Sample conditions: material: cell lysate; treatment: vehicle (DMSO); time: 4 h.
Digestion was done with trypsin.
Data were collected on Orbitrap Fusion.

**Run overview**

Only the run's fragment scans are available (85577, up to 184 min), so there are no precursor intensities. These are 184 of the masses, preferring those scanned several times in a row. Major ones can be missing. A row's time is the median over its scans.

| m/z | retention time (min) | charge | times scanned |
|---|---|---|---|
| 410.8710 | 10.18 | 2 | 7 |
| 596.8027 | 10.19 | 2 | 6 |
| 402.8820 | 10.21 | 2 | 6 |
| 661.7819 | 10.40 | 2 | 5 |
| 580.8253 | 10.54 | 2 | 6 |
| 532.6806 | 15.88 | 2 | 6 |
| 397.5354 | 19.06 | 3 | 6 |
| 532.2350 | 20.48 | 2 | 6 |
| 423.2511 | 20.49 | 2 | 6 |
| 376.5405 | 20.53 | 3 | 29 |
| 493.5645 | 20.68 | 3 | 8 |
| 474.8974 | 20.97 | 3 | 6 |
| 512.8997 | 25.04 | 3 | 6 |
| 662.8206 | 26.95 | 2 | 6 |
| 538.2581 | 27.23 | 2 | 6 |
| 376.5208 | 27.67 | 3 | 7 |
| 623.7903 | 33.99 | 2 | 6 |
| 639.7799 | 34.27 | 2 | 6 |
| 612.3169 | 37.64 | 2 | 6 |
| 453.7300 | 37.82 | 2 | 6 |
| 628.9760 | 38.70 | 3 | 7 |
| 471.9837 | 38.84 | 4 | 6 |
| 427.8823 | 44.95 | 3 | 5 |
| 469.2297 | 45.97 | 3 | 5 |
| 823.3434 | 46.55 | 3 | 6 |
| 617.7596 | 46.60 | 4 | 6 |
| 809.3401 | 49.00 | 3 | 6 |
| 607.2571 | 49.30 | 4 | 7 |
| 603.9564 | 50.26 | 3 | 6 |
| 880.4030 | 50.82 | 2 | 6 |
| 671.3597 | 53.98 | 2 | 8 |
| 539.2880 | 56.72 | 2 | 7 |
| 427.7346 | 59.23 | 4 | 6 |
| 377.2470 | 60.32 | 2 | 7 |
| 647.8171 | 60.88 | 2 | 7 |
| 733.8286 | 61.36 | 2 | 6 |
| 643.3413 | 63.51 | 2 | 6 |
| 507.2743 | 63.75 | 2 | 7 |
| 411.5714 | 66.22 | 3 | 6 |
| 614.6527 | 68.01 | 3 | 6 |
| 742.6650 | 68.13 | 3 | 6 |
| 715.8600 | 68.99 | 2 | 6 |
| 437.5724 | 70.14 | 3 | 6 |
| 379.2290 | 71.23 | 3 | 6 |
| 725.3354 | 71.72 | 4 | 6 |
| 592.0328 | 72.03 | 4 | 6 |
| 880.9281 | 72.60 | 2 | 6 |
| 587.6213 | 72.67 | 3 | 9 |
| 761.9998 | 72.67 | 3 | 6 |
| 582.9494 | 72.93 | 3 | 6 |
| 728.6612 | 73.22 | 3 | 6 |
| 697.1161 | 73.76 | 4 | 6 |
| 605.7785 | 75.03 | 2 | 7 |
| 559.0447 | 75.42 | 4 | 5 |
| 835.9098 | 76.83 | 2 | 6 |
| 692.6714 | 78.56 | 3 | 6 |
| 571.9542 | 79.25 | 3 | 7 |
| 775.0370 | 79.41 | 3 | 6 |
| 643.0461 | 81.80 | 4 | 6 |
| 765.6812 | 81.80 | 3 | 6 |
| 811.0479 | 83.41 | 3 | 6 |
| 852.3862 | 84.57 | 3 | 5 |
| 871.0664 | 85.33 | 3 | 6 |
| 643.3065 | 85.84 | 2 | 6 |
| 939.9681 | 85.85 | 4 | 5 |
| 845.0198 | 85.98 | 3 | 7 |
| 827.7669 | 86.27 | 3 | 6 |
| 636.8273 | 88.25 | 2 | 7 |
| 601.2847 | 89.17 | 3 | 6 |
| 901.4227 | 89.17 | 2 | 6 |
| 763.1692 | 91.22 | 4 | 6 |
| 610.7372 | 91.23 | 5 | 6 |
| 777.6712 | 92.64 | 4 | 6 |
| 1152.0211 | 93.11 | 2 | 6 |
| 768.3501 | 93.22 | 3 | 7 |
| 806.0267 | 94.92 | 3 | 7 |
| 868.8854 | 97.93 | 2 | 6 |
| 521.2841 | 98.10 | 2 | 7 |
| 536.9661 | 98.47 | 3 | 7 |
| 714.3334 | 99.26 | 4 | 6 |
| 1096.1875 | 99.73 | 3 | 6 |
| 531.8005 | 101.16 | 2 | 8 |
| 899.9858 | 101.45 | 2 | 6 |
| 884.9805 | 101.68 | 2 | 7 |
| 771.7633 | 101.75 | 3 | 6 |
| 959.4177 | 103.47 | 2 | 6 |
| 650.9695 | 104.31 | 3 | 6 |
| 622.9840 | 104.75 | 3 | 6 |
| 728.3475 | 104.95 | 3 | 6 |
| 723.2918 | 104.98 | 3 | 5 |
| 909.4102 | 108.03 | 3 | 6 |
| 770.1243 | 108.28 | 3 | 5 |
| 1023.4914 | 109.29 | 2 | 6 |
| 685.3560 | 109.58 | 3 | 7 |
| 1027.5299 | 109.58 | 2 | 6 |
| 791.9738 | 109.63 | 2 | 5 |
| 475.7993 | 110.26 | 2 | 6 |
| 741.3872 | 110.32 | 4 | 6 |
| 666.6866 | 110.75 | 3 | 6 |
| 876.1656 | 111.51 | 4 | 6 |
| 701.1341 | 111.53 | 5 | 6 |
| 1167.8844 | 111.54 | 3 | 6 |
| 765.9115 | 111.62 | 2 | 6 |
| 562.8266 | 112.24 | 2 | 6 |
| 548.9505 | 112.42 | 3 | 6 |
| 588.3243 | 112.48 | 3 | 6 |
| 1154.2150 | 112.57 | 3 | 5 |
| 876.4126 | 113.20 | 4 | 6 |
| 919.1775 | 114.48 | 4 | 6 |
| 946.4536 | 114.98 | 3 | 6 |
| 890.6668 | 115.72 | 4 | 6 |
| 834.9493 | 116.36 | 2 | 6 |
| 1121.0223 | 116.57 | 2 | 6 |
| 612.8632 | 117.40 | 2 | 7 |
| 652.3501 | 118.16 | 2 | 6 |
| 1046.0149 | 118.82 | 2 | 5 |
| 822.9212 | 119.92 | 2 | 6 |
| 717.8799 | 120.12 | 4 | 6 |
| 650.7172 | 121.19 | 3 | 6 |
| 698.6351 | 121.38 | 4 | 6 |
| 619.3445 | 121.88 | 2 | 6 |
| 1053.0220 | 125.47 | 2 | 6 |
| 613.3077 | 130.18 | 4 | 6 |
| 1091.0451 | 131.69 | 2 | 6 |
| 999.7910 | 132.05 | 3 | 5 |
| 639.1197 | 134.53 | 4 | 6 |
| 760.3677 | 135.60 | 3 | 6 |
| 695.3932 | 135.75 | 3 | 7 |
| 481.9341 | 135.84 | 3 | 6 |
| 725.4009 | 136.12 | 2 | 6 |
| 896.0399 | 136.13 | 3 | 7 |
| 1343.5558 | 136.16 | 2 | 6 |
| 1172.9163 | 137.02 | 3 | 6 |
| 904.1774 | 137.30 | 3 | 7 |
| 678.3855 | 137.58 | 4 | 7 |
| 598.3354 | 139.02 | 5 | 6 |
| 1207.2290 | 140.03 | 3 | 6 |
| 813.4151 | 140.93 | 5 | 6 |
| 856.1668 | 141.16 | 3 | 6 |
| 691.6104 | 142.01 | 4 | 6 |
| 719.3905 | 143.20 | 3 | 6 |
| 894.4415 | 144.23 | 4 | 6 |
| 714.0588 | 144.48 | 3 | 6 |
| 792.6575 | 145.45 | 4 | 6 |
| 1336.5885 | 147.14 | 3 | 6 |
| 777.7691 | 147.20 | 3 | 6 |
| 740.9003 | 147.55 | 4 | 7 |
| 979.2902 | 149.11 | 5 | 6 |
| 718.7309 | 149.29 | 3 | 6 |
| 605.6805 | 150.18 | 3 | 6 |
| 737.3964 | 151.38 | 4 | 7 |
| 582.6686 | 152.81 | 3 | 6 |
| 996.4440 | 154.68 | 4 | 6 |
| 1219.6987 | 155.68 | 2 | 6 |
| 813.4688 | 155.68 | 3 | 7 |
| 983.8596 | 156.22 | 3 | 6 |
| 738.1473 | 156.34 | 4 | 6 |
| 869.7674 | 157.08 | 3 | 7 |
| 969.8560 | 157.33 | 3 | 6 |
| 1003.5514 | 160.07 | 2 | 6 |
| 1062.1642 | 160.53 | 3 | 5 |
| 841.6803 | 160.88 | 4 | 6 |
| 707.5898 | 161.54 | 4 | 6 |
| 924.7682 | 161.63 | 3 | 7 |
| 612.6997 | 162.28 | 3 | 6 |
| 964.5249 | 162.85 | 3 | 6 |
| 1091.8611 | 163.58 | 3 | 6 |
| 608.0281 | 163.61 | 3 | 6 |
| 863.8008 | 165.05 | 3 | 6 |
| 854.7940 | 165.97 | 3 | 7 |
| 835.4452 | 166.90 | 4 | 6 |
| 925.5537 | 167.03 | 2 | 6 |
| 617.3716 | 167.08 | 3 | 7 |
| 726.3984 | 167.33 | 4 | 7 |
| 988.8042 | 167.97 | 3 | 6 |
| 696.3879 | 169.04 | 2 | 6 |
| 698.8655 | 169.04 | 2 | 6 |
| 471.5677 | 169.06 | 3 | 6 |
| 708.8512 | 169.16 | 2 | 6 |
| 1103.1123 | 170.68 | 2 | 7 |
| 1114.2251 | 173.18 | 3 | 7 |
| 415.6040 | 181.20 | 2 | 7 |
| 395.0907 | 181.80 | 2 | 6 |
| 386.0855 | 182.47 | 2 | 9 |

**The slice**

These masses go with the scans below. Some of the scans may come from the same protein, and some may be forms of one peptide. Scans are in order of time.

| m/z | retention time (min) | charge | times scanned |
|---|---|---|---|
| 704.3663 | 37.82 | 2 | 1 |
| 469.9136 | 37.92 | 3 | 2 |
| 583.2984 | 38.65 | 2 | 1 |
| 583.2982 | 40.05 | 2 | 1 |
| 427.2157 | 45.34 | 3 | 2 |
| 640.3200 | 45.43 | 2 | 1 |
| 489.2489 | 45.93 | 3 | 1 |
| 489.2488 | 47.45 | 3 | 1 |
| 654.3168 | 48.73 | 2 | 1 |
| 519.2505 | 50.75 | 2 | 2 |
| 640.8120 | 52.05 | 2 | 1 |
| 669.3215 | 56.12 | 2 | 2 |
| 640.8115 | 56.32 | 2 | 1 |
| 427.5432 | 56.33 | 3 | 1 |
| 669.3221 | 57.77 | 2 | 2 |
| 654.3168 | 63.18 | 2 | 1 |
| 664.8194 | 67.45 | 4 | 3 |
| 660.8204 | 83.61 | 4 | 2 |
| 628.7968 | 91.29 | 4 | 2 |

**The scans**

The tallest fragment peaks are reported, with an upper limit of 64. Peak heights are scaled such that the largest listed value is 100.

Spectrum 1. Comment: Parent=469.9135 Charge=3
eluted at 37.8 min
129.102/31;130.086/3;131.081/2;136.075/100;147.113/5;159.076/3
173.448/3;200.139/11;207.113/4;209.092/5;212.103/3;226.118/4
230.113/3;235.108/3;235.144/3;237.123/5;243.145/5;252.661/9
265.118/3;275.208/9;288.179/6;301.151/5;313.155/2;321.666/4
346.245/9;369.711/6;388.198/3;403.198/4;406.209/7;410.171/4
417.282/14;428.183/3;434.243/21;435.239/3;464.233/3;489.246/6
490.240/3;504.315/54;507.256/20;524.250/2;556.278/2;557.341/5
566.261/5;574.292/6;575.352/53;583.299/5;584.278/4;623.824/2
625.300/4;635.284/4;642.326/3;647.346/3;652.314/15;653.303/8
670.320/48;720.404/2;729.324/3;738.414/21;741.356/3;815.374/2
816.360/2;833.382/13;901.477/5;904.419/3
Identified fragments:
129.102  y1-H2O
130.086  y1-NH3
131.081  AS-CO internal
136.075  immonium Y
147.113  y1
159.076  AS internal
200.139  AK internal
207.113  YA-CO internal
212.103  ASA-H2O internal
226.118  b2-NH3
230.113  ASA internal
235.108  YA internal
237.123  YT-CO internal
243.145  b2
252.661  y5++
265.118  YT internal
275.208  y2
288.179  y6++
301.151  ASAA internal
346.245  y3
369.711  y7++
388.198  b3-H2O
406.209  b3
410.171  YTY-H2O internal
417.282  y4
428.183  YTY internal
464.233  precursor-NH3+++
489.246  b4-H2O
504.315  y5
507.256  b4
556.278  KYTY internal
557.341  y6-H2O
574.292  y10-H2O++
575.352  y6
583.299  y10++
642.326  a5
647.346  y11++
652.314  b5-H2O
670.320  b5
720.404  y7-H2O
738.414  y7
815.374  b6-H2O
816.360  b6-NH3
833.382  b6
901.477  y8
904.419  b7
Suggested sequence: NKYTYYASAAKK
Estimated probability: 0.99
From: Rubrerythrin (ABID13_001890, A0A3E2VDS5, Enterocloster citroniae)

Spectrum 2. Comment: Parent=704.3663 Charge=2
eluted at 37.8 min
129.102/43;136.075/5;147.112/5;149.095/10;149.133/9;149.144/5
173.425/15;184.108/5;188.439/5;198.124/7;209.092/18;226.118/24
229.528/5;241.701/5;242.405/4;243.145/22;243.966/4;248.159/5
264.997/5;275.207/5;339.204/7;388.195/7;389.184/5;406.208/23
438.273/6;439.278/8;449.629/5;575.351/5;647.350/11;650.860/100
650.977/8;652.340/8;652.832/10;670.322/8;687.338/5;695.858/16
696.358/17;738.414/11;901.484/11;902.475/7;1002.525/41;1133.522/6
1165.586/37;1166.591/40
The same neutral mass as scan 1, at another charge and at about the same time. Recurring here: scan 1's b3, b5, y1, y2, y6, y7, y8 and y11++.
Identified fragments:
129.102  y1-H2O
136.075  immonium Y
147.112  y1
226.118  b2-NH3
243.145  b2
275.207  y2
388.195  b3-H2O
389.184  b3-NH3
406.208  b3
575.351  y6
647.350  y11++
670.322  b5
695.858  precursor-NH3++
696.358  precursor-NH3++ 13C
738.414  y7
901.484  y8
1002.525  y9
1133.522  b10
1165.586  y10
1166.591  y10 13C
Suggested sequence: NKYTYYASAAKK
Estimated probability: 0.99
From: Rubrerythrin (ABID13_001890, A0A3E2VDS5, Enterocloster citroniae)

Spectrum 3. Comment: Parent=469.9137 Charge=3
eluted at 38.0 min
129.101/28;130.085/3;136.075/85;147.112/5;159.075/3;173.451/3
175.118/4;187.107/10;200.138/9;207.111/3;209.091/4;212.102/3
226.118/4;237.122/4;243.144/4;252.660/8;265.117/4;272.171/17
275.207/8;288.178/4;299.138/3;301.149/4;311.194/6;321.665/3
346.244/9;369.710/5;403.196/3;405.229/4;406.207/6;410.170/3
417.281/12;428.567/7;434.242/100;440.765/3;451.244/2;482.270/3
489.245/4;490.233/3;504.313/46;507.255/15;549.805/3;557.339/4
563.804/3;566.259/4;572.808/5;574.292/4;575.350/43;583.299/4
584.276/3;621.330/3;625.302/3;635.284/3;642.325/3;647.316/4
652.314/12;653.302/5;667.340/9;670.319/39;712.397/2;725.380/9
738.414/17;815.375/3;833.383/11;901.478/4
Same precursor as scan 1 and at about the same time. Shared peaks include scan 1's y5, y5++, y6, y6++, y7, y7++, y8 and y10++.
Identified fragments:
129.101  y1-H2O
130.085  y1-NH3
136.075  immonium Y
147.112  y1
159.075  AS internal
200.138  AK internal
226.118  b2-NH3
237.122  YT-CO internal
243.144  b2
252.660  y5++
265.117  YT internal
275.207  y2
288.178  y6++
301.149  ASAA internal
346.244  y3
369.710  y7++
406.207  b3
417.281  y4
451.244  y8++
489.245  b4-H2O
490.233  b4-NH3
504.313  y5
507.255  b4
557.339  y6-H2O
574.292  y10-H2O++
575.350  y6
583.299  y10++
642.325  a5
652.314  b5-H2O
670.319  b5
738.414  y7
815.375  b6-H2O
833.383  b6
901.478  y8
Suggested sequence: NKYTYYASAAKK
Estimated probability: 0.99
From: Rubrerythrin (ABID13_001890, A0A3E2VDS5, Enterocloster citroniae)

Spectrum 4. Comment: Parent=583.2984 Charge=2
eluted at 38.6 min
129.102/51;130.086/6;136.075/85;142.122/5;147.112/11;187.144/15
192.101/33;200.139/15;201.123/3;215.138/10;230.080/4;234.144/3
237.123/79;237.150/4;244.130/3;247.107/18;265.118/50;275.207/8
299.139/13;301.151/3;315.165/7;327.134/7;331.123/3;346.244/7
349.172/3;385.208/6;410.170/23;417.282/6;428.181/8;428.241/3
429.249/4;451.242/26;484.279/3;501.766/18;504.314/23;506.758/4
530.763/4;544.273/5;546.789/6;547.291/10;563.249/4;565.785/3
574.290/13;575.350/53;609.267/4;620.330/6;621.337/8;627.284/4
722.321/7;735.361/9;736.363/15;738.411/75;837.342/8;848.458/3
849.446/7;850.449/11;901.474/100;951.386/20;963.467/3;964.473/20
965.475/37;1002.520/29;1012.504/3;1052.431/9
Against scan 2, the neutral mass is about 242.14 Da lighter. The peaks in common include that scan's y1, y2, y6, y7, y8 and y9. Shifted by that mass: that scan's b5 to 428.181 (b3 here).
Identified fragments:
129.102  y1-H2O
130.086  y1-NH3
136.075  immonium Y
147.112  y1
200.139  AK internal
237.123  a2
247.107  b2-H2O
265.118  b2
275.207  y2
299.139  YY-CO internal
301.151  ASAA internal
327.134  YY internal
346.244  y3
410.170  b3-H2O
417.282  y4
428.181  b3
451.242  y8++
501.766  y9++
504.314  y5
574.290  precursor-H2O++
575.350  y6
738.411  y7
901.474  y8
1002.520  y9
Suggested sequence: YTYYASAAKK
Estimated probability: 0.99
From: Rubrerythrin (ABID13_001890, A0A3E2VDS5, Enterocloster citroniae)

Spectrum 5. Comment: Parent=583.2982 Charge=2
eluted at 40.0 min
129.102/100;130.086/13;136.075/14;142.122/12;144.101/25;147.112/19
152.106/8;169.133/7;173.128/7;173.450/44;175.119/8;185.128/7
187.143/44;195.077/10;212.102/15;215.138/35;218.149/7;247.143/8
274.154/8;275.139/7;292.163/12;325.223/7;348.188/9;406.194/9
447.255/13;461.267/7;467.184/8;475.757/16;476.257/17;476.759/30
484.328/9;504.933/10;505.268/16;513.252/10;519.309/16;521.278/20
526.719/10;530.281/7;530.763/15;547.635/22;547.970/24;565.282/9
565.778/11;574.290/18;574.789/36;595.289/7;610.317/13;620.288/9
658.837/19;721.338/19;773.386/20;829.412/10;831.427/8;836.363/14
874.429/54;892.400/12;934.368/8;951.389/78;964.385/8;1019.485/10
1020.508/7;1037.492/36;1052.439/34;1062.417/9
Identified fragments:
129.102  y1-H2O
130.086  y1-NH3
136.075  immonium Y
147.112  y1
218.149  y2
274.154  b2-H2O
275.139  b2-NH3
292.163  b2
447.255  y5
574.290  precursor-H2O++
574.789  precursor-NH3++
610.317  y6
773.386  y7
874.429  y8
1019.485  b9
1037.492  y9
Suggested sequence: KYTYYASAAK
Estimated probability: 0.99
From: Rubrerythrin (ABID13_001890, A0A3E2VDS5, Enterocloster citroniae)

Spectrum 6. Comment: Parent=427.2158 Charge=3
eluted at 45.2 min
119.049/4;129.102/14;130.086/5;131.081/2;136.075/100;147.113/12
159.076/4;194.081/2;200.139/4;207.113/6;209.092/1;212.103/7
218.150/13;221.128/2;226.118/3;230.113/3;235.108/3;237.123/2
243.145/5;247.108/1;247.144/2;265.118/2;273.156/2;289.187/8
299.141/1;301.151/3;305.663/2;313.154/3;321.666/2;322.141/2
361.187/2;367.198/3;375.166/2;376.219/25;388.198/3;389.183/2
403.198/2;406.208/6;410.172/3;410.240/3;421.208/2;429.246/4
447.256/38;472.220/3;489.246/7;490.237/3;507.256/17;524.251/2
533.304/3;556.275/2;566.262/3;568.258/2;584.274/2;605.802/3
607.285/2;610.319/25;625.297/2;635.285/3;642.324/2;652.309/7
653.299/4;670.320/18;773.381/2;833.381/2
Compared with scan 5, the neutral mass is about 114.04 Da heavier. The peaks in common include that scan's y1, y2, y5, y6 and y7. Moved by the same mass: scan 5's b2 to 406.208 (b3 here).
Identified fragments:
129.102  y1-H2O
130.086  y1-NH3
131.081  AS-CO internal
136.075  immonium Y
147.113  y1
159.076  AS internal
200.139  y2-H2O
207.113  YA-CO internal
212.103  ASA-H2O internal
218.150  y2
226.118  b2-NH3
230.113  ASA internal
235.108  YA internal
237.123  YT-CO internal
243.145  b2
247.108  YT-H2O internal
265.118  YT internal
289.187  y3
301.151  ASAA internal
305.663  y6++
322.141  YAS internal
376.219  y4
388.198  b3-H2O
389.183  b3-NH3
406.208  b3
421.208  precursor-H2O+++
429.246  y5-H2O
447.256  y5
489.246  b4-H2O
507.256  b4
556.275  KYTY internal
610.319  y6
642.324  a5
652.309  b5-H2O
653.299  b5-NH3
670.320  b5
773.381  y7
833.381  b6
Suggested sequence: NKYTYYASAAK
Estimated probability: 0.99
From: Rubrerythrin (ABID13_001890, A0A3E2VDS5, Enterocloster citroniae)

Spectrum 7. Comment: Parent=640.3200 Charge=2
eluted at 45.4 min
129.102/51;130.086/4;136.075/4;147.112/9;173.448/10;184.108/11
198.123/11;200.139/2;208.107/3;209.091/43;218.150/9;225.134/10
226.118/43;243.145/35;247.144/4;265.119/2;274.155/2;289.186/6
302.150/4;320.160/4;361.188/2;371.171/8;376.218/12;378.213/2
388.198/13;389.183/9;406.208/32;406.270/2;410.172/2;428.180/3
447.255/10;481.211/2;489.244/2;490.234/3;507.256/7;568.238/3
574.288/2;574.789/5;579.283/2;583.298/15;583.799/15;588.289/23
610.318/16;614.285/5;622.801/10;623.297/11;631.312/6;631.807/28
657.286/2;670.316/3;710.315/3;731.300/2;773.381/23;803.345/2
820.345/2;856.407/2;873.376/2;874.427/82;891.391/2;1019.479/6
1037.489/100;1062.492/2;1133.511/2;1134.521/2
The same neutral mass as scan 6, at another charge and at about the same time. Recurring here: that scan's b5, y1, y2, y3, y4, y5, y6 and y7.
Identified fragments:
129.102  y1-H2O
130.086  y1-NH3
136.075  immonium Y
147.112  y1
200.139  y2-H2O
218.150  y2
225.134  b2-H2O
226.118  b2-NH3
243.145  b2
265.119  YT internal
289.186  y3
376.218  y4
378.213  a3
388.198  b3-H2O
389.183  b3-NH3
406.208  b3
410.172  YTY-H2O internal
428.180  YTY internal
447.255  y5
489.244  b4-H2O
507.256  b4
574.288  y10-H2O++
574.789  y10-NH3++
583.298  y10++
583.799  y10++ 13C
610.318  y6
631.312  precursor-H2O++
631.807  precursor-NH3++
670.316  b5
773.381  y7
874.427  y8
1019.479  y9-H2O
1037.489  y9
1062.492  b9
Suggested sequence: NKYTYYASAAK
Estimated probability: 0.99
From: Rubrerythrin (ABID13_001890, A0A3E2VDS5, Enterocloster citroniae)

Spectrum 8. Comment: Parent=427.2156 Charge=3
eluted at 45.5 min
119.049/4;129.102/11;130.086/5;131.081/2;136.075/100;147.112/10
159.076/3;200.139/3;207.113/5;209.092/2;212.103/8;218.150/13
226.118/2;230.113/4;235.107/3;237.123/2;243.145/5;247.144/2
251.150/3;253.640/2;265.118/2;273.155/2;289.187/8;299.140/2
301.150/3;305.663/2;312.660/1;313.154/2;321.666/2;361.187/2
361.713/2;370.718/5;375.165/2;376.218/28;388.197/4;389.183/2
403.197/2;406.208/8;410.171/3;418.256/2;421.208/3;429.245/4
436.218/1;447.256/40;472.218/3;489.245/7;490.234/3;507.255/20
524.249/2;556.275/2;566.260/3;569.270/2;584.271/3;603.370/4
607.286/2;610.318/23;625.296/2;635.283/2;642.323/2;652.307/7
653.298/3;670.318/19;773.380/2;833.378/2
The same neutral mass as scan 7, at another charge and at about the same time. Shared peaks include that scan's b5, y1, y2, y3, y4, y5, y6 and y7.
Identified fragments:
129.102  y1-H2O
130.086  y1-NH3
131.081  AS-CO internal
136.075  immonium Y
147.112  y1
159.076  AS internal
200.139  y2-H2O
207.113  YA-CO internal
212.103  ASA-H2O internal
218.150  y2
226.118  b2-NH3
230.113  ASA internal
235.107  YA internal
237.123  YT-CO internal
243.145  b2
265.118  YT internal
289.187  y3
301.150  ASAA internal
305.663  y6++
376.218  y4
388.197  b3-H2O
389.183  b3-NH3
406.208  b3
421.208  precursor-H2O+++
429.245  y5-H2O
447.256  y5
489.245  b4-H2O
507.255  b4
556.275  KYTY internal
610.318  y6
642.323  a5
652.307  b5-H2O
653.298  b5-NH3
670.318  b5
773.380  y7
833.378  b6
Suggested sequence: NKYTYYASAAK
Estimated probability: 0.99
From: Rubrerythrin (ABID13_001890, A0A3E2VDS5, Enterocloster citroniae)

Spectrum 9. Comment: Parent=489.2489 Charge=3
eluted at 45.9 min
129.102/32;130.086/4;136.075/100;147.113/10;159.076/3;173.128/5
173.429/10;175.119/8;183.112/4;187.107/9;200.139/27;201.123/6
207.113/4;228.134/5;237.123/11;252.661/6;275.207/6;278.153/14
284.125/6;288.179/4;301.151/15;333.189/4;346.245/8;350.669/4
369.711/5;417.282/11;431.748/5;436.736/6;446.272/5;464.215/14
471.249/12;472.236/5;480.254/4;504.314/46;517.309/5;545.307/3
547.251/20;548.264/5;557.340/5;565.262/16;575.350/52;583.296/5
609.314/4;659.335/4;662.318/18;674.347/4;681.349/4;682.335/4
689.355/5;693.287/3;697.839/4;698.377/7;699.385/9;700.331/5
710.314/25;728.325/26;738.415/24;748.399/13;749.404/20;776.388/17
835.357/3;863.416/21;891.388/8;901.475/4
Relative to scan 3, the neutral mass is about 58.01 Da heavier. Recurring here: that scan's y5, y5++, y6, y6++, y7, y7++, y8 and y10++. Shifted by that mass: that scan's b2 to 301.151, b3 to 464.215, b4 to 565.262, b5 to 728.325, b6 to 891.388.
Identified fragments:
129.102  y1-H2O
130.086  y1-NH3
136.075  immonium Y
147.113  y1
159.076  AS internal
200.139  AK internal
252.661  y5++
275.207  y2
284.125  b2-NH3
288.179  y6++
301.151  b2
346.245  y3
369.711  y7++
417.282  y4
464.215  b3
504.314  y5
547.251  b4-H2O
557.340  y6-H2O
565.262  b4
575.350  y6
583.296  y10++
700.331  a5
710.314  b5-H2O
728.325  b5
738.415  y7
891.388  b6
901.475  y8
Suggested sequence: NK[Carboxymethyl]YTYYASAAKK
Estimated probability: 0.75
From: Rubrerythrin (ABID13_001890, A0A3E2VDS5, Enterocloster citroniae), if the peptide is right

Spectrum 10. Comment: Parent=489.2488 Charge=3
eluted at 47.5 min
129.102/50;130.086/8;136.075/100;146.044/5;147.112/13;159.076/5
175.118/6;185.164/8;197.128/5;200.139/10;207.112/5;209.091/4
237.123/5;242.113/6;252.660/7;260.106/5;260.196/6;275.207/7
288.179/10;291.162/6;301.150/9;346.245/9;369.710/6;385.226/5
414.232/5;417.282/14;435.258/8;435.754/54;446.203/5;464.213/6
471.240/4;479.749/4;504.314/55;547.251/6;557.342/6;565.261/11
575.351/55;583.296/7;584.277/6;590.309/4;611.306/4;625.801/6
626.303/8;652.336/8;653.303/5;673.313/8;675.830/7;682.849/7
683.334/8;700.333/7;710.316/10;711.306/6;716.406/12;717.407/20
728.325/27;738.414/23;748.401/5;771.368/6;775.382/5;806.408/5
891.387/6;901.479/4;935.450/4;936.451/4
Compared with scan 3, this peptide measures about 58.01 Da heavier. Shared peaks include scan 3's y5, y5++, y6, y6++, y7, y7++, y8 and y10++. Moved by the same mass: that scan's b2 to 301.150, b3 to 464.213, b4 to 565.261, b5 to 728.325, b6 to 891.387.
Identified fragments:
129.102  y1-H2O
130.086  y1-NH3
136.075  immonium Y
147.112  y1
159.076  AS internal
200.139  AK internal
252.660  y5++
275.207  y2
288.179  y6++
301.150  b2
346.245  y3
369.710  y7++
417.282  y4
464.213  b3
504.314  y5
547.251  b4-H2O
557.342  y6-H2O
565.261  b4
575.351  y6
583.296  y10++
700.333  a5
710.316  b5-H2O
728.325  b5
738.414  y7
891.387  b6
901.479  y8
Suggested sequence: NK[Carboxymethyl]YTYYASAAKK
Estimated probability: 0.75
From: Rubrerythrin (ABID13_001890, A0A3E2VDS5, Enterocloster citroniae), if the peptide is right

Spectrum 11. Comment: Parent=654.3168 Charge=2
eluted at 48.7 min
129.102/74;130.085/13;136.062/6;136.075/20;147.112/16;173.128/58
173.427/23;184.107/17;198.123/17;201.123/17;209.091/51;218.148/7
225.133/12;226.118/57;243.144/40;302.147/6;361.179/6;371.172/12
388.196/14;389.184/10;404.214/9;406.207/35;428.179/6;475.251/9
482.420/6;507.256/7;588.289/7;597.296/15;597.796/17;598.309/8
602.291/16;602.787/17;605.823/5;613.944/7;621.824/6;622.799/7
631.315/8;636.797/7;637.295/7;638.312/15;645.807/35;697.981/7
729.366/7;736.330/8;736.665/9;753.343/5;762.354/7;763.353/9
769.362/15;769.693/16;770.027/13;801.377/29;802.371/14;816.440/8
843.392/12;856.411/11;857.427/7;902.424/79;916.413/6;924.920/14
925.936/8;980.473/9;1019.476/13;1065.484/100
Relative to scan 6, the neutral mass is about 27.99 Da heavier. Shared peaks include that scan's b2, b3, b4, y1 and y2. Moved by the same mass: that scan's y4 to 404.214, y5 to 475.251, y6 to 638.312, y7 to 801.377.
Identified fragments:
129.102  y1-H2O
130.085  y1-NH3
136.075  immonium Y
147.112  y1
201.123  y2-NH3
218.148  y2
225.133  b2-H2O
226.118  b2-NH3
243.144  b2
388.196  b3-H2O
389.184  b3-NH3
404.214  y4
406.207  b3
428.179  YTY internal
475.251  y5
507.256  b4
588.289  y10-H2O++
597.296  y10++
597.796  y10++ 13C
638.312  y6
645.807  precursor-NH3++
801.377  y7
902.424  y8
1065.484  y9
Suggested sequence: NKYTYYAS[Formyl]AAK
Estimated probability: 0.90
From: Rubrerythrin (ABID13_001890, A0A3E2VDS5, Enterocloster citroniae)

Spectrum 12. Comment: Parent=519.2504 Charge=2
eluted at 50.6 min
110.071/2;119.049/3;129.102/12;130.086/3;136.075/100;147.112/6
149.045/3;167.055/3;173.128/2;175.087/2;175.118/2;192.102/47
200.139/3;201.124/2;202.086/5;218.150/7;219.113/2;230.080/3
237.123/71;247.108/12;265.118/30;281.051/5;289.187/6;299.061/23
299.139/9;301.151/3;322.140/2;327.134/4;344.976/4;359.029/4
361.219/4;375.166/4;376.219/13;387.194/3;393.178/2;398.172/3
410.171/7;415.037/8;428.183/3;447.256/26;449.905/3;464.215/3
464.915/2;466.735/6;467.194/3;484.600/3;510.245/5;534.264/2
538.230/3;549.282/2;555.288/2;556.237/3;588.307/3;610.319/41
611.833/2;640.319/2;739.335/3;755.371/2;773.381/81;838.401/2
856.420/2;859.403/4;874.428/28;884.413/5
Relative to scan 5, the neutral mass is about 128.10 Da lighter. The peaks in common include that scan's y1, y2, y5, y6, y7 and y8.
Identified fragments:
129.102  y1-H2O
130.086  y1-NH3
136.075  immonium Y
147.112  y1
200.139  y2-H2O
201.124  y2-NH3
218.150  y2
237.123  a2
247.108  b2-H2O
265.118  b2
289.187  y3
299.139  YY-CO internal
301.151  ASAA internal
322.140  YAS internal
327.134  YY internal
376.219  y4
387.194  y7++
393.178  YASA internal
398.172  YYA internal
410.171  b3-H2O
428.183  b3
447.256  y5
510.245  precursor-H2O++
610.319  y6
755.371  y7-H2O
773.381  y7
856.420  y8-H2O
874.428  y8
Suggested sequence: YTYYASAAK
Estimated probability: 0.99
From: Rubrerythrin (ABID13_001890, A0A3E2VDS5, Enterocloster citroniae)

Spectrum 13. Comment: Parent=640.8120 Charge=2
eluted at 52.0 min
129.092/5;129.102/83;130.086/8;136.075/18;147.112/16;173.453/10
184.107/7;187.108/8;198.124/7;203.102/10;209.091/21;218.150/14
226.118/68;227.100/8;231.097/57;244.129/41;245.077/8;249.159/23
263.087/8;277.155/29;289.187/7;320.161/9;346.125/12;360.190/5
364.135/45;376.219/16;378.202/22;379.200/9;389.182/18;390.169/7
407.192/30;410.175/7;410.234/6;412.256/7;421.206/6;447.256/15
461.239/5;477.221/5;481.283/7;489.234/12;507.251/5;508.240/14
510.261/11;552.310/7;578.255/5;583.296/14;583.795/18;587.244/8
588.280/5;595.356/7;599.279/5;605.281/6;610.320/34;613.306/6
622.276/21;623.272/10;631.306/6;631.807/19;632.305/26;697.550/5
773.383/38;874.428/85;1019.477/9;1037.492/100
Compared with scan 6, the neutral mass is about 0.98 Da heavier. Recurring here: scan 6's y1, y2, y3, y4, y5, y6 and y7. Shifted by that mass: that scan's b2 to 244.129, b3 to 407.192, b4 to 508.240.
Identified fragments:
129.102  y1-H2O
130.086  y1-NH3
136.075  immonium Y
147.112  y1
218.150  y2
226.118  b2-H2O
227.100  b2-NH3
244.129  b2
289.187  y3
376.219  y4
379.200  a3
389.182  b3-H2O
390.169  b3-NH3
407.192  b3
447.256  y5
508.240  b4
583.296  y10++
583.795  y10++ 13C
610.320  y6
631.807  precursor-H2O++
632.305  precursor-H2O++ 13C
773.383  y7
874.428  y8
1019.477  y9-H2O
1037.492  y9
Suggested sequence: N[Deamidated]KYTYYASAAK
Estimated probability: 0.99
From: Rubrerythrin (ABID13_001890, A0A3E2VDS5, Enterocloster citroniae)

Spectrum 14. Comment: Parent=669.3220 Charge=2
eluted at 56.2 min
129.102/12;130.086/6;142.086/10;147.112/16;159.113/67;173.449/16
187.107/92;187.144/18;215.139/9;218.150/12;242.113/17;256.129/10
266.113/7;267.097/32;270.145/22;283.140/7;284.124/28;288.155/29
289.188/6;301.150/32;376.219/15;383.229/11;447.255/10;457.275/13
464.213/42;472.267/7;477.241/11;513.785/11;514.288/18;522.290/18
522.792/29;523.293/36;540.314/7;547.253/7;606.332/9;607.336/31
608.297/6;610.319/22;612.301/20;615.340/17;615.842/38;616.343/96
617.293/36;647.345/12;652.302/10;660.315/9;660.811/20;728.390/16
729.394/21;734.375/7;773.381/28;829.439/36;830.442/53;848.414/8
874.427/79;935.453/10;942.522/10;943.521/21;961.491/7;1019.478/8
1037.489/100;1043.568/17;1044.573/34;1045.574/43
Compared with scan 6, the neutral mass is about 58.00 Da heavier. The peaks in common include scan 6's y1, y2, y3, y4, y5, y6 and y7. Shifted by that mass: scan 6's b2 to 301.150, b3 to 464.213.
Identified fragments:
129.102  y1-H2O
130.086  y1-NH3
147.112  y1
218.150  y2
283.140  b2-H2O
284.124  b2-NH3
289.188  y3
301.150  b2
376.219  y4
447.255  y5
464.213  b3
547.253  b4-H2O
610.319  y6
612.301  y10++
660.315  precursor-H2O++
660.811  precursor-NH3++
773.381  y7
874.427  y8
1019.478  y9-H2O
1037.489  y9
Suggested sequence: NK[Carboxymethyl]YTYYASAAK
Estimated probability: 0.75
From: Rubrerythrin (ABID13_001890, A0A3E2VDS5, Enterocloster citroniae), if the peptide is right

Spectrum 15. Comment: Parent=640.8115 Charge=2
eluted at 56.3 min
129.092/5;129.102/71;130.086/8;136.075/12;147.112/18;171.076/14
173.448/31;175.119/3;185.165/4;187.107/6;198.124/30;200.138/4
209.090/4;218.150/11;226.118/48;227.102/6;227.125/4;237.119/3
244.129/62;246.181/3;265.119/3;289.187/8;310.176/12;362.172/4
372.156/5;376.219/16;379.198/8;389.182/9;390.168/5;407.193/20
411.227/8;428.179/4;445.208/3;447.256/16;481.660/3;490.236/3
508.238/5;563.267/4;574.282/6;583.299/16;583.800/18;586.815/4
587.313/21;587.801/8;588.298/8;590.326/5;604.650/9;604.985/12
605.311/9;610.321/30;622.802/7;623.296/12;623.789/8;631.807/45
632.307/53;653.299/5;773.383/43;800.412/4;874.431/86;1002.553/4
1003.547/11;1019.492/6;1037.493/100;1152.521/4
Same precursor as scan 13, but 4 min later. Recurring here: that scan's y3, y4, y5, y6, y7, y8, y9 and y10++.
Identified fragments:
129.102  y1-H2O
130.086  y1-NH3
136.075  immonium Y
147.112  y1
200.138  y2-H2O
218.150  y2
226.118  b2-H2O
227.102  b2-NH3
244.129  b2
265.119  YT internal
289.187  y3
376.219  y4
379.198  a3
389.182  b3-H2O
390.168  b3-NH3
407.193  b3
428.179  YTY internal
447.256  y5
508.238  b4
583.299  y10++
583.800  y10++ 13C
610.321  y6
631.807  precursor-H2O++
632.307  precursor-H2O++ 13C
653.299  b5-H2O
773.383  y7
874.431  y8
1019.492  y9-H2O
1037.493  y9
Suggested sequence: N[Deamidated]KYTYYASAAK
Estimated probability: 0.98
From: Rubrerythrin (ABID13_001890, A0A3E2VDS5, Enterocloster citroniae)

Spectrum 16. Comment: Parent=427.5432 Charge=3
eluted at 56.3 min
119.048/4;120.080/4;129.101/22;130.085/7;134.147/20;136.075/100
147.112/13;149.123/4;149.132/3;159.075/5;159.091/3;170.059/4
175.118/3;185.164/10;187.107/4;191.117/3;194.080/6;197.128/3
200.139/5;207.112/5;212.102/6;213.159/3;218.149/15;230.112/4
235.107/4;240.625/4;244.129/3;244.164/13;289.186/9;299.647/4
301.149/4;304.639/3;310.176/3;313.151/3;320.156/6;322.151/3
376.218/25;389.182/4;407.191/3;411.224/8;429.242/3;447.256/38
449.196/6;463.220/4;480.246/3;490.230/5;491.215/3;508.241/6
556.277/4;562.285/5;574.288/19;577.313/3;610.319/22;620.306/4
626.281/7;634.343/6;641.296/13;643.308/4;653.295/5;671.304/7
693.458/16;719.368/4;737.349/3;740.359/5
Same neutral mass as scan 15, in a different charge state and at about the same time. The peaks in common include that scan's b3, b4, y1, y2, y3, y4, y5 and y6.
Identified fragments:
129.101  y1-H2O
130.085  y1-NH3
136.075  immonium Y
147.112  y1
159.075  AS internal
200.139  y2-H2O
207.112  YA-CO internal
212.102  ASA-H2O internal
218.149  y2
230.112  ASA internal
235.107  YA internal
244.129  b2
289.186  y3
301.149  ASAA internal
376.218  y4
389.182  b3-H2O
407.191  b3
429.242  y5-H2O
447.256  y5
480.246  a4
490.230  b4-H2O
491.215  b4-NH3
508.241  b4
556.277  KYTY internal
574.288  y10-H2O++
610.319  y6
643.308  a5
653.295  b5-H2O
671.304  b5
Suggested sequence: N[Deamidated]KYTYYASAAK
Estimated probability: 0.99
From: Rubrerythrin (ABID13_001890, A0A3E2VDS5, Enterocloster citroniae)

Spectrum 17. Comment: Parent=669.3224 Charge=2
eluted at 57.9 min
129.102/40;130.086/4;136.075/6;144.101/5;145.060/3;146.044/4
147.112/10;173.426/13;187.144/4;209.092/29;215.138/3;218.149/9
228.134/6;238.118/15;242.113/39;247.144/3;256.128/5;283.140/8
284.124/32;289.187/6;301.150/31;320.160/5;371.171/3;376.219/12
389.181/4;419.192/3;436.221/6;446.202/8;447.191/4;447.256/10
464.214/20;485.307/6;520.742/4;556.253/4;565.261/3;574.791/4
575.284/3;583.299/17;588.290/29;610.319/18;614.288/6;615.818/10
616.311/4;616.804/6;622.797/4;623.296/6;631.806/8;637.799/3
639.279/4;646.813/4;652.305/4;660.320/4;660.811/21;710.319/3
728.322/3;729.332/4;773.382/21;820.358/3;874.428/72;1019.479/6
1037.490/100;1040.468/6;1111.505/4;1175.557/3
Compared with scan 6, this peptide measures about 58.00 Da heavier. The peaks in common include scan 6's y1, y2, y3, y4, y5, y6 and y7. Shifted by that mass: that scan's b2 to 301.150, b3 to 464.214, b4 to 565.261, b5 to 728.322.
Identified fragments:
129.102  y1-H2O
130.086  y1-NH3
136.075  immonium Y
147.112  y1
218.149  y2
283.140  b2-H2O
284.124  b2-NH3
289.187  y3
301.150  b2
376.219  y4
436.221  a3
446.202  b6++
447.191  b3-NH3
447.256  y5
464.214  b3
565.261  b4
610.319  y6
660.320  precursor-H2O++
660.811  precursor-NH3++
710.319  b5-H2O
728.322  b5
773.382  y7
874.428  y8
1019.479  y9-H2O
1037.490  y9
Suggested sequence: NK[Carboxymethyl]YTYYASAAK
Estimated probability: 0.65
From: Rubrerythrin (ABID13_001890, A0A3E2VDS5, Enterocloster citroniae), if the peptide is right

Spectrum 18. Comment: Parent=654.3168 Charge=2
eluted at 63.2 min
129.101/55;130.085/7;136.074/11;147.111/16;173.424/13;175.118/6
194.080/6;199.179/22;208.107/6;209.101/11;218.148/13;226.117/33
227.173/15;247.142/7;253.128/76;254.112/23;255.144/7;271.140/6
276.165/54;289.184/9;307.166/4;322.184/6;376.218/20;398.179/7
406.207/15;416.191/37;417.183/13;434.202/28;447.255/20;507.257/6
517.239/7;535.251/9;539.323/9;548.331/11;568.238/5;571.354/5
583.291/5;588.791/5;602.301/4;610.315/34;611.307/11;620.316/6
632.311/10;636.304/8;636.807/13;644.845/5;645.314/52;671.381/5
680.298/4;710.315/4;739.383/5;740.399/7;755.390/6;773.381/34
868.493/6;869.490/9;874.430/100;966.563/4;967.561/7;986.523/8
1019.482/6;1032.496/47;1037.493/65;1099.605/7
Relative to scan 6, the neutral mass is about 27.99 Da heavier. The peaks in common include that scan's y1, y2, y3, y4, y5, y6 and y7. Shifted by that mass: scan 6's b2 to 271.140, b3 to 434.202, b4 to 535.251.
Identified fragments:
129.101  y1-H2O
130.085  y1-NH3
136.074  immonium Y
147.111  y1
218.148  y2
253.128  b2-H2O
254.112  b2-NH3
271.140  b2
289.184  y3
376.218  y4
406.207  a3
416.191  b3-H2O
434.202  b3
447.255  y5
507.257  a4
517.239  b4-H2O
535.251  b4
583.291  y10++
610.315  y6
645.314  precursor-H2O++
680.298  b5-H2O
773.381  y7
874.430  y8
1019.482  y9-H2O
1037.493  y9
Suggested sequence: [Formyl]-NKYTYYASAAK
Estimated probability: 0.90
From: Rubrerythrin (ABID13_001890, A0A3E2VDS5, Enterocloster citroniae)

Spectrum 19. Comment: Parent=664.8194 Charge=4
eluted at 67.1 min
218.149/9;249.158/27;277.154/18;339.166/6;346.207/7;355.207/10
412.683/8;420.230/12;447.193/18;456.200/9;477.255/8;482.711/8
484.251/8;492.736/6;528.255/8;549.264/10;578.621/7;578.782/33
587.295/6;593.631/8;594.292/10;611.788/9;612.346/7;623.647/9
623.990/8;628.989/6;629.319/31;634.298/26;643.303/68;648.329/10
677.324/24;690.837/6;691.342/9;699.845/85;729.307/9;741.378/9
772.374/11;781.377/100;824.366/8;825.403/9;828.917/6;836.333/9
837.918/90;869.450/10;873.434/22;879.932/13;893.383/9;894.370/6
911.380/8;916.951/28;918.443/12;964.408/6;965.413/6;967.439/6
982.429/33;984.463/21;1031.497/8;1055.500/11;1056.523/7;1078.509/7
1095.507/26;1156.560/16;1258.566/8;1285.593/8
Identified fragments:
218.149  y2
249.158  LY-CO internal
277.154  LY internal
339.166  b6++
355.207  y3
412.683  b7++
420.230  b4
447.193  b8-H2O++
456.200  b8++
482.711  b9-H2O++
484.251  y4
492.736  y8++
528.255  y9++
549.264  b5
578.782  y10++
612.346  y5
634.298  y11-H2O++
643.303  y11++
677.324  b6
690.837  y12-H2O++
691.342  y12-NH3++
699.845  y12++
741.378  y6
772.374  y13-H2O++
781.377  y13++
824.366  b7
828.917  y14-H2O++
837.918  y14++
869.450  y7
873.434  y15++
893.383  b8-H2O
894.370  b8-NH3
911.380  b8
916.951  y16++
964.408  b9-H2O
965.413  b9-NH3
967.439  y8-NH3
982.429  b9
984.463  y8
1055.500  y9
1078.509  b19-NH3++
1095.507  b10
1156.560  y10
1258.566  b11
1285.593  y11
Suggested sequence: KAGYEQM[Oxidation]SALYLETADQEKEHAK
Estimated probability: 0.99
From: Rubrerythrin (ABID13_001890, A0A3E2VDS5, Enterocloster citroniae)

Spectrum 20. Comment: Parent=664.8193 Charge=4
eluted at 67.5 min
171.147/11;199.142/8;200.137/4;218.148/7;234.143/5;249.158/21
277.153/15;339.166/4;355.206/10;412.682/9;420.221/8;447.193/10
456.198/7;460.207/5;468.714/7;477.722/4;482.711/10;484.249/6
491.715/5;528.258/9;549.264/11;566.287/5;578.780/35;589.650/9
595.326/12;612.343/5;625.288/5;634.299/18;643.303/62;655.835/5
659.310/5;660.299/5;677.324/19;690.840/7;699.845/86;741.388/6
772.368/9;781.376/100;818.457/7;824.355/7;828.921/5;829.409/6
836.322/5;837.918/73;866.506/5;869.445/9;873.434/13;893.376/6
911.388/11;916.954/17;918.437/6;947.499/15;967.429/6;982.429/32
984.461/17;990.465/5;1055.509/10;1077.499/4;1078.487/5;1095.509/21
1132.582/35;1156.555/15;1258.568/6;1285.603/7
The same precursor as scan 19 and at about the same time. Recurring here: that scan's y10++, y11, y11++, y12++, y13++, y14++, y15++ and y16++.
Identified fragments:
200.137  b2
218.148  y2
249.158  LY-CO internal
277.153  LY internal
339.166  b6++
355.206  y3
412.682  b7++
420.221  b4
447.193  b8-H2O++
456.198  b8++
482.711  b9-H2O++
484.249  y4
491.715  b9++
528.258  y9++
549.264  b5
578.780  y10++
595.326  y5-NH3
612.343  y5
634.299  y11-H2O++
643.303  y11++
659.310  b6-H2O
660.299  b6-NH3
677.324  b6
690.840  y12-H2O++
699.845  y12++
741.388  y6
772.368  y13-H2O++
781.376  y13++
824.355  b7
828.921  y14-H2O++
829.409  y14-NH3++
837.918  y14++
869.445  y7
873.434  y15++
893.376  b8-H2O
911.388  b8
916.954  y16++
982.429  b9
984.461  y8
990.465  y17++
1055.509  y9
1077.499  b10-H2O
1078.487  b10-NH3
1095.509  b10
1156.555  y10
1258.568  b11
1285.603  y11
Suggested sequence: KAGYEQM[Oxidation]SALYLETADQEKEHAK
Estimated probability: 0.99
From: Rubrerythrin (ABID13_001890, A0A3E2VDS5, Enterocloster citroniae)

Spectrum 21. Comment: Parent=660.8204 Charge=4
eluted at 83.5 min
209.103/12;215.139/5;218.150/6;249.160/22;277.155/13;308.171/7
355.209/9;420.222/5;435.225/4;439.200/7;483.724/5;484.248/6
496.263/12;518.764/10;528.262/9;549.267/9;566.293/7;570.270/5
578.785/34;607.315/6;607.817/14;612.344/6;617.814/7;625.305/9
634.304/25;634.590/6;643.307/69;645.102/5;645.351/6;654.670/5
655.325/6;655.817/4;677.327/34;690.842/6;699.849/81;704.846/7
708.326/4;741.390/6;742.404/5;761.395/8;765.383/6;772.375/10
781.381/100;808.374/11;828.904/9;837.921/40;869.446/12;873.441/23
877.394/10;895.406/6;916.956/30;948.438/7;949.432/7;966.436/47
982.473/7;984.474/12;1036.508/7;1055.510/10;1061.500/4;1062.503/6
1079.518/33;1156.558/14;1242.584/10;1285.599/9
Compared with scan 20, the neutral mass is about 16.00 Da lighter. Recurring here: that scan's y10++, y11, y11++, y12++, y13++, y14++, y15++ and y16++. Moved by the same mass, divided by the ion's charge: scan 20's b7 to 808.374, b8 to 895.406, b9 to 966.436, b9++ to 483.724, b10 to 1079.518.
Identified fragments:
209.103  HA internal
218.150  y2
249.160  LY-CO internal
277.155  LY internal
355.209  y3
420.222  b4
435.225  y7++
439.200  b8-H2O++
483.724  b9++
484.248  y4
528.262  y9++
549.267  b5
570.270  y10-NH3++
578.785  y10++
612.344  y5
634.304  y11-H2O++
643.307  y11++
655.325  y17+++
677.327  b6
690.842  y12-H2O++
699.849  y12++
741.390  y6
772.375  y13-H2O++
781.381  y13++
808.374  b7
828.904  b15++
837.921  y14++
869.446  y7
873.441  y15++
877.394  b8-H2O
895.406  b8
916.956  y16++
948.438  b9-H2O
966.436  b9
982.473  y17++
984.474  y8
1055.510  y9
1061.500  b10-H2O
1062.503  b10-NH3
1079.518  b10
1156.558  y10
1242.584  b11
1285.599  y11
Suggested sequence: KAGYEQMSALYLETADQEKEHAK
Estimated probability: 0.99
From: Rubrerythrin (ABID13_001890, A0A3E2VDS5, Enterocloster citroniae)

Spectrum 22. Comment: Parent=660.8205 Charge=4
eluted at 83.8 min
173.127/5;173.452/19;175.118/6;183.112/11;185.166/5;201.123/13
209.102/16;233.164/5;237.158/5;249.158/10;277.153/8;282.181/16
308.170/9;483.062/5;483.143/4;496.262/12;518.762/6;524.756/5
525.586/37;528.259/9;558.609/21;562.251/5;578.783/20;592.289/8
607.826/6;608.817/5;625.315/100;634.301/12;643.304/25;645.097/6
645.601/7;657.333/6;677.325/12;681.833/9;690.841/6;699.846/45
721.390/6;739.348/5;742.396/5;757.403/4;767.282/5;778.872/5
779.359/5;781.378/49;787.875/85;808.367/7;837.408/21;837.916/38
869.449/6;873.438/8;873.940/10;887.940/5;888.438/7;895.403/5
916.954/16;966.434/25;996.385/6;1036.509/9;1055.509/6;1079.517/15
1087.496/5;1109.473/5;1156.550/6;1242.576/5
The same precursor as scan 21 and at about the same time. The peaks in common include that scan's y10, y10++, y11++, y12++, y13++, y14++, y15++ and y16++.
Identified fragments:
183.112  b2-NH3
201.123  y2-NH3
528.259  y9++
578.783  y10++
634.301  y11-H2O++
643.304  y11++
677.325  b6
690.841  y12-H2O++
699.846  y12++
781.378  y13++
808.367  b7
837.916  y14++
869.449  y7
873.438  y15++
873.940  y15++ 13C
895.403  b8
916.954  y16++
966.434  b9
1055.509  y9
1079.517  b10
1156.550  y10
1242.576  b11
Suggested sequence: KAGYEQMSALYLETADQEKEHAK
Estimated probability: 0.90
From: Rubrerythrin (ABID13_001890, A0A3E2VDS5, Enterocloster citroniae)

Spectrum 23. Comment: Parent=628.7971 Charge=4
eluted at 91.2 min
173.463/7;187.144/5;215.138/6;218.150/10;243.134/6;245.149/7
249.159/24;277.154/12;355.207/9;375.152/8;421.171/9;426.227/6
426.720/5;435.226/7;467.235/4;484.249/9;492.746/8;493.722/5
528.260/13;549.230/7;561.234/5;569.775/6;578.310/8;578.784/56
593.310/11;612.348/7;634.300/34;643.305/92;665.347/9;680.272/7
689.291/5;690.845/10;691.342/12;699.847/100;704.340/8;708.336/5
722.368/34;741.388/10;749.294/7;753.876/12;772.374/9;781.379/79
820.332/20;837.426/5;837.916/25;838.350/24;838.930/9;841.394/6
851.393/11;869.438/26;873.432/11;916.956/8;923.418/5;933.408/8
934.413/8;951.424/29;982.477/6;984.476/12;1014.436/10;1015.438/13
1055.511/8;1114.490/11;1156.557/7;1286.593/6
Relative to scan 21, the neutral mass is about 128.09 Da lighter. The peaks in common include scan 21's y10++, y11++, y12++, y13++, y14++, y15++, y16++ and y17++. Moved by the same mass: scan 21's b5 to 421.171 (b4 here), b6 to 549.230 (b5 here), b7 to 680.272 (b6 here), b10 to 951.424 (b9 here), b11 to 1114.490 (b10 here).
Identified fragments:
215.138  LE-CO internal
218.150  y2
243.134  LE internal
249.159  LY-CO internal
277.154  LY internal
355.207  y3
421.171  b4
426.227  y7-H2O++
435.226  y7++
484.249  y4
492.746  y8++
528.260  y9++
549.230  b5
569.775  y10-H2O++
578.784  y10++
612.348  y5
634.300  y11-H2O++
643.305  y11++
680.272  b6
690.845  y12-H2O++
691.342  y12-H2O++ 13C
699.847  y12++
741.388  y6
749.294  b7-H2O
772.374  y13-H2O++
781.379  y13++
820.332  b8-H2O
837.916  y14++
869.438  y7
873.432  y15++
916.956  y16++
933.408  b9-H2O
934.413  b9-H2O 13C
951.424  b9
982.477  y17++
984.476  y8
1055.511  y9
1114.490  b10
1156.557  y10
Suggested sequence: AGYEQMSALYLETADQEKEHAK
Estimated probability: 0.95
From: Rubrerythrin (ABID13_001890, A0A3E2VDS5, Enterocloster citroniae)

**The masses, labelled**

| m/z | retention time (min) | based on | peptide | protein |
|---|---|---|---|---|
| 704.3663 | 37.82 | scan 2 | NKYTYYASAAKK | Rubrerythrin (A0A3E2VDS5) |
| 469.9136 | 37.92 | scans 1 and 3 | NKYTYYASAAKK | Rubrerythrin (A0A3E2VDS5) |
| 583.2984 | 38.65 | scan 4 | YTYYASAAKK | Rubrerythrin (A0A3E2VDS5) |
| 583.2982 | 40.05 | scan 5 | KYTYYASAAK | Rubrerythrin (A0A3E2VDS5) |
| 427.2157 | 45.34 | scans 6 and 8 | NKYTYYASAAK | Rubrerythrin (A0A3E2VDS5) |
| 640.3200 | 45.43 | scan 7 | NKYTYYASAAK | Rubrerythrin (A0A3E2VDS5) |
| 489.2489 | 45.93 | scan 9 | NK[Carboxymethyl]YTYYASAAKK (uncertain) | Rubrerythrin (A0A3E2VDS5), if the peptide is right |
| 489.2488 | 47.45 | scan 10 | NK[Carboxymethyl]YTYYASAAKK (uncertain) | Rubrerythrin (A0A3E2VDS5), if the peptide is right |
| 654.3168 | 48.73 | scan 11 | NKYTYYAS[Formyl]AAK | Rubrerythrin (A0A3E2VDS5) |
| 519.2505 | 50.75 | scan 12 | YTYYASAAK | Rubrerythrin (A0A3E2VDS5) |
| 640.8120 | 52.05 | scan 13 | N[Deamidated]KYTYYASAAK | Rubrerythrin (A0A3E2VDS5) |
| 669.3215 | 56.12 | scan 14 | NK[Carboxymethyl]YTYYASAAK (uncertain) | Rubrerythrin (A0A3E2VDS5), if the peptide is right |
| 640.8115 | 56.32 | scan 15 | N[Deamidated]KYTYYASAAK | Rubrerythrin (A0A3E2VDS5) |
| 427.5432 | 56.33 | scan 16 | N[Deamidated]KYTYYASAAK | Rubrerythrin (A0A3E2VDS5) |
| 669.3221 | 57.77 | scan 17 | NK[Carboxymethyl]YTYYASAAK (uncertain) | Rubrerythrin (A0A3E2VDS5), if the peptide is right |
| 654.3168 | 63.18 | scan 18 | [Formyl]-NKYTYYASAAK | Rubrerythrin (A0A3E2VDS5) |
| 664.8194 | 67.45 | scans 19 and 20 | KAGYEQM[Oxidation]SALYLETADQEKEHAK | Rubrerythrin (A0A3E2VDS5) |
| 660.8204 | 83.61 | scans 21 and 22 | KAGYEQMSALYLETADQEKEHAK | Rubrerythrin (A0A3E2VDS5) |
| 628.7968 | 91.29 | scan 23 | AGYEQMSALYLETADQEKEHAK | Rubrerythrin (A0A3E2VDS5) |

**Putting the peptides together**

- Scans 1, 2, 3, 4, 5, 6, 7, 8, 11, 12, 13, 15, 16, 18, 19, 20, 21, 22 and 23: 7 peptides of Rubrerythrin (ABID13_001890, A0A3E2VDS5, Enterocloster citroniae). These scans cover residues 26-59 of its 179 residues. Scans 9, 10, 14 and 17 may belong here too.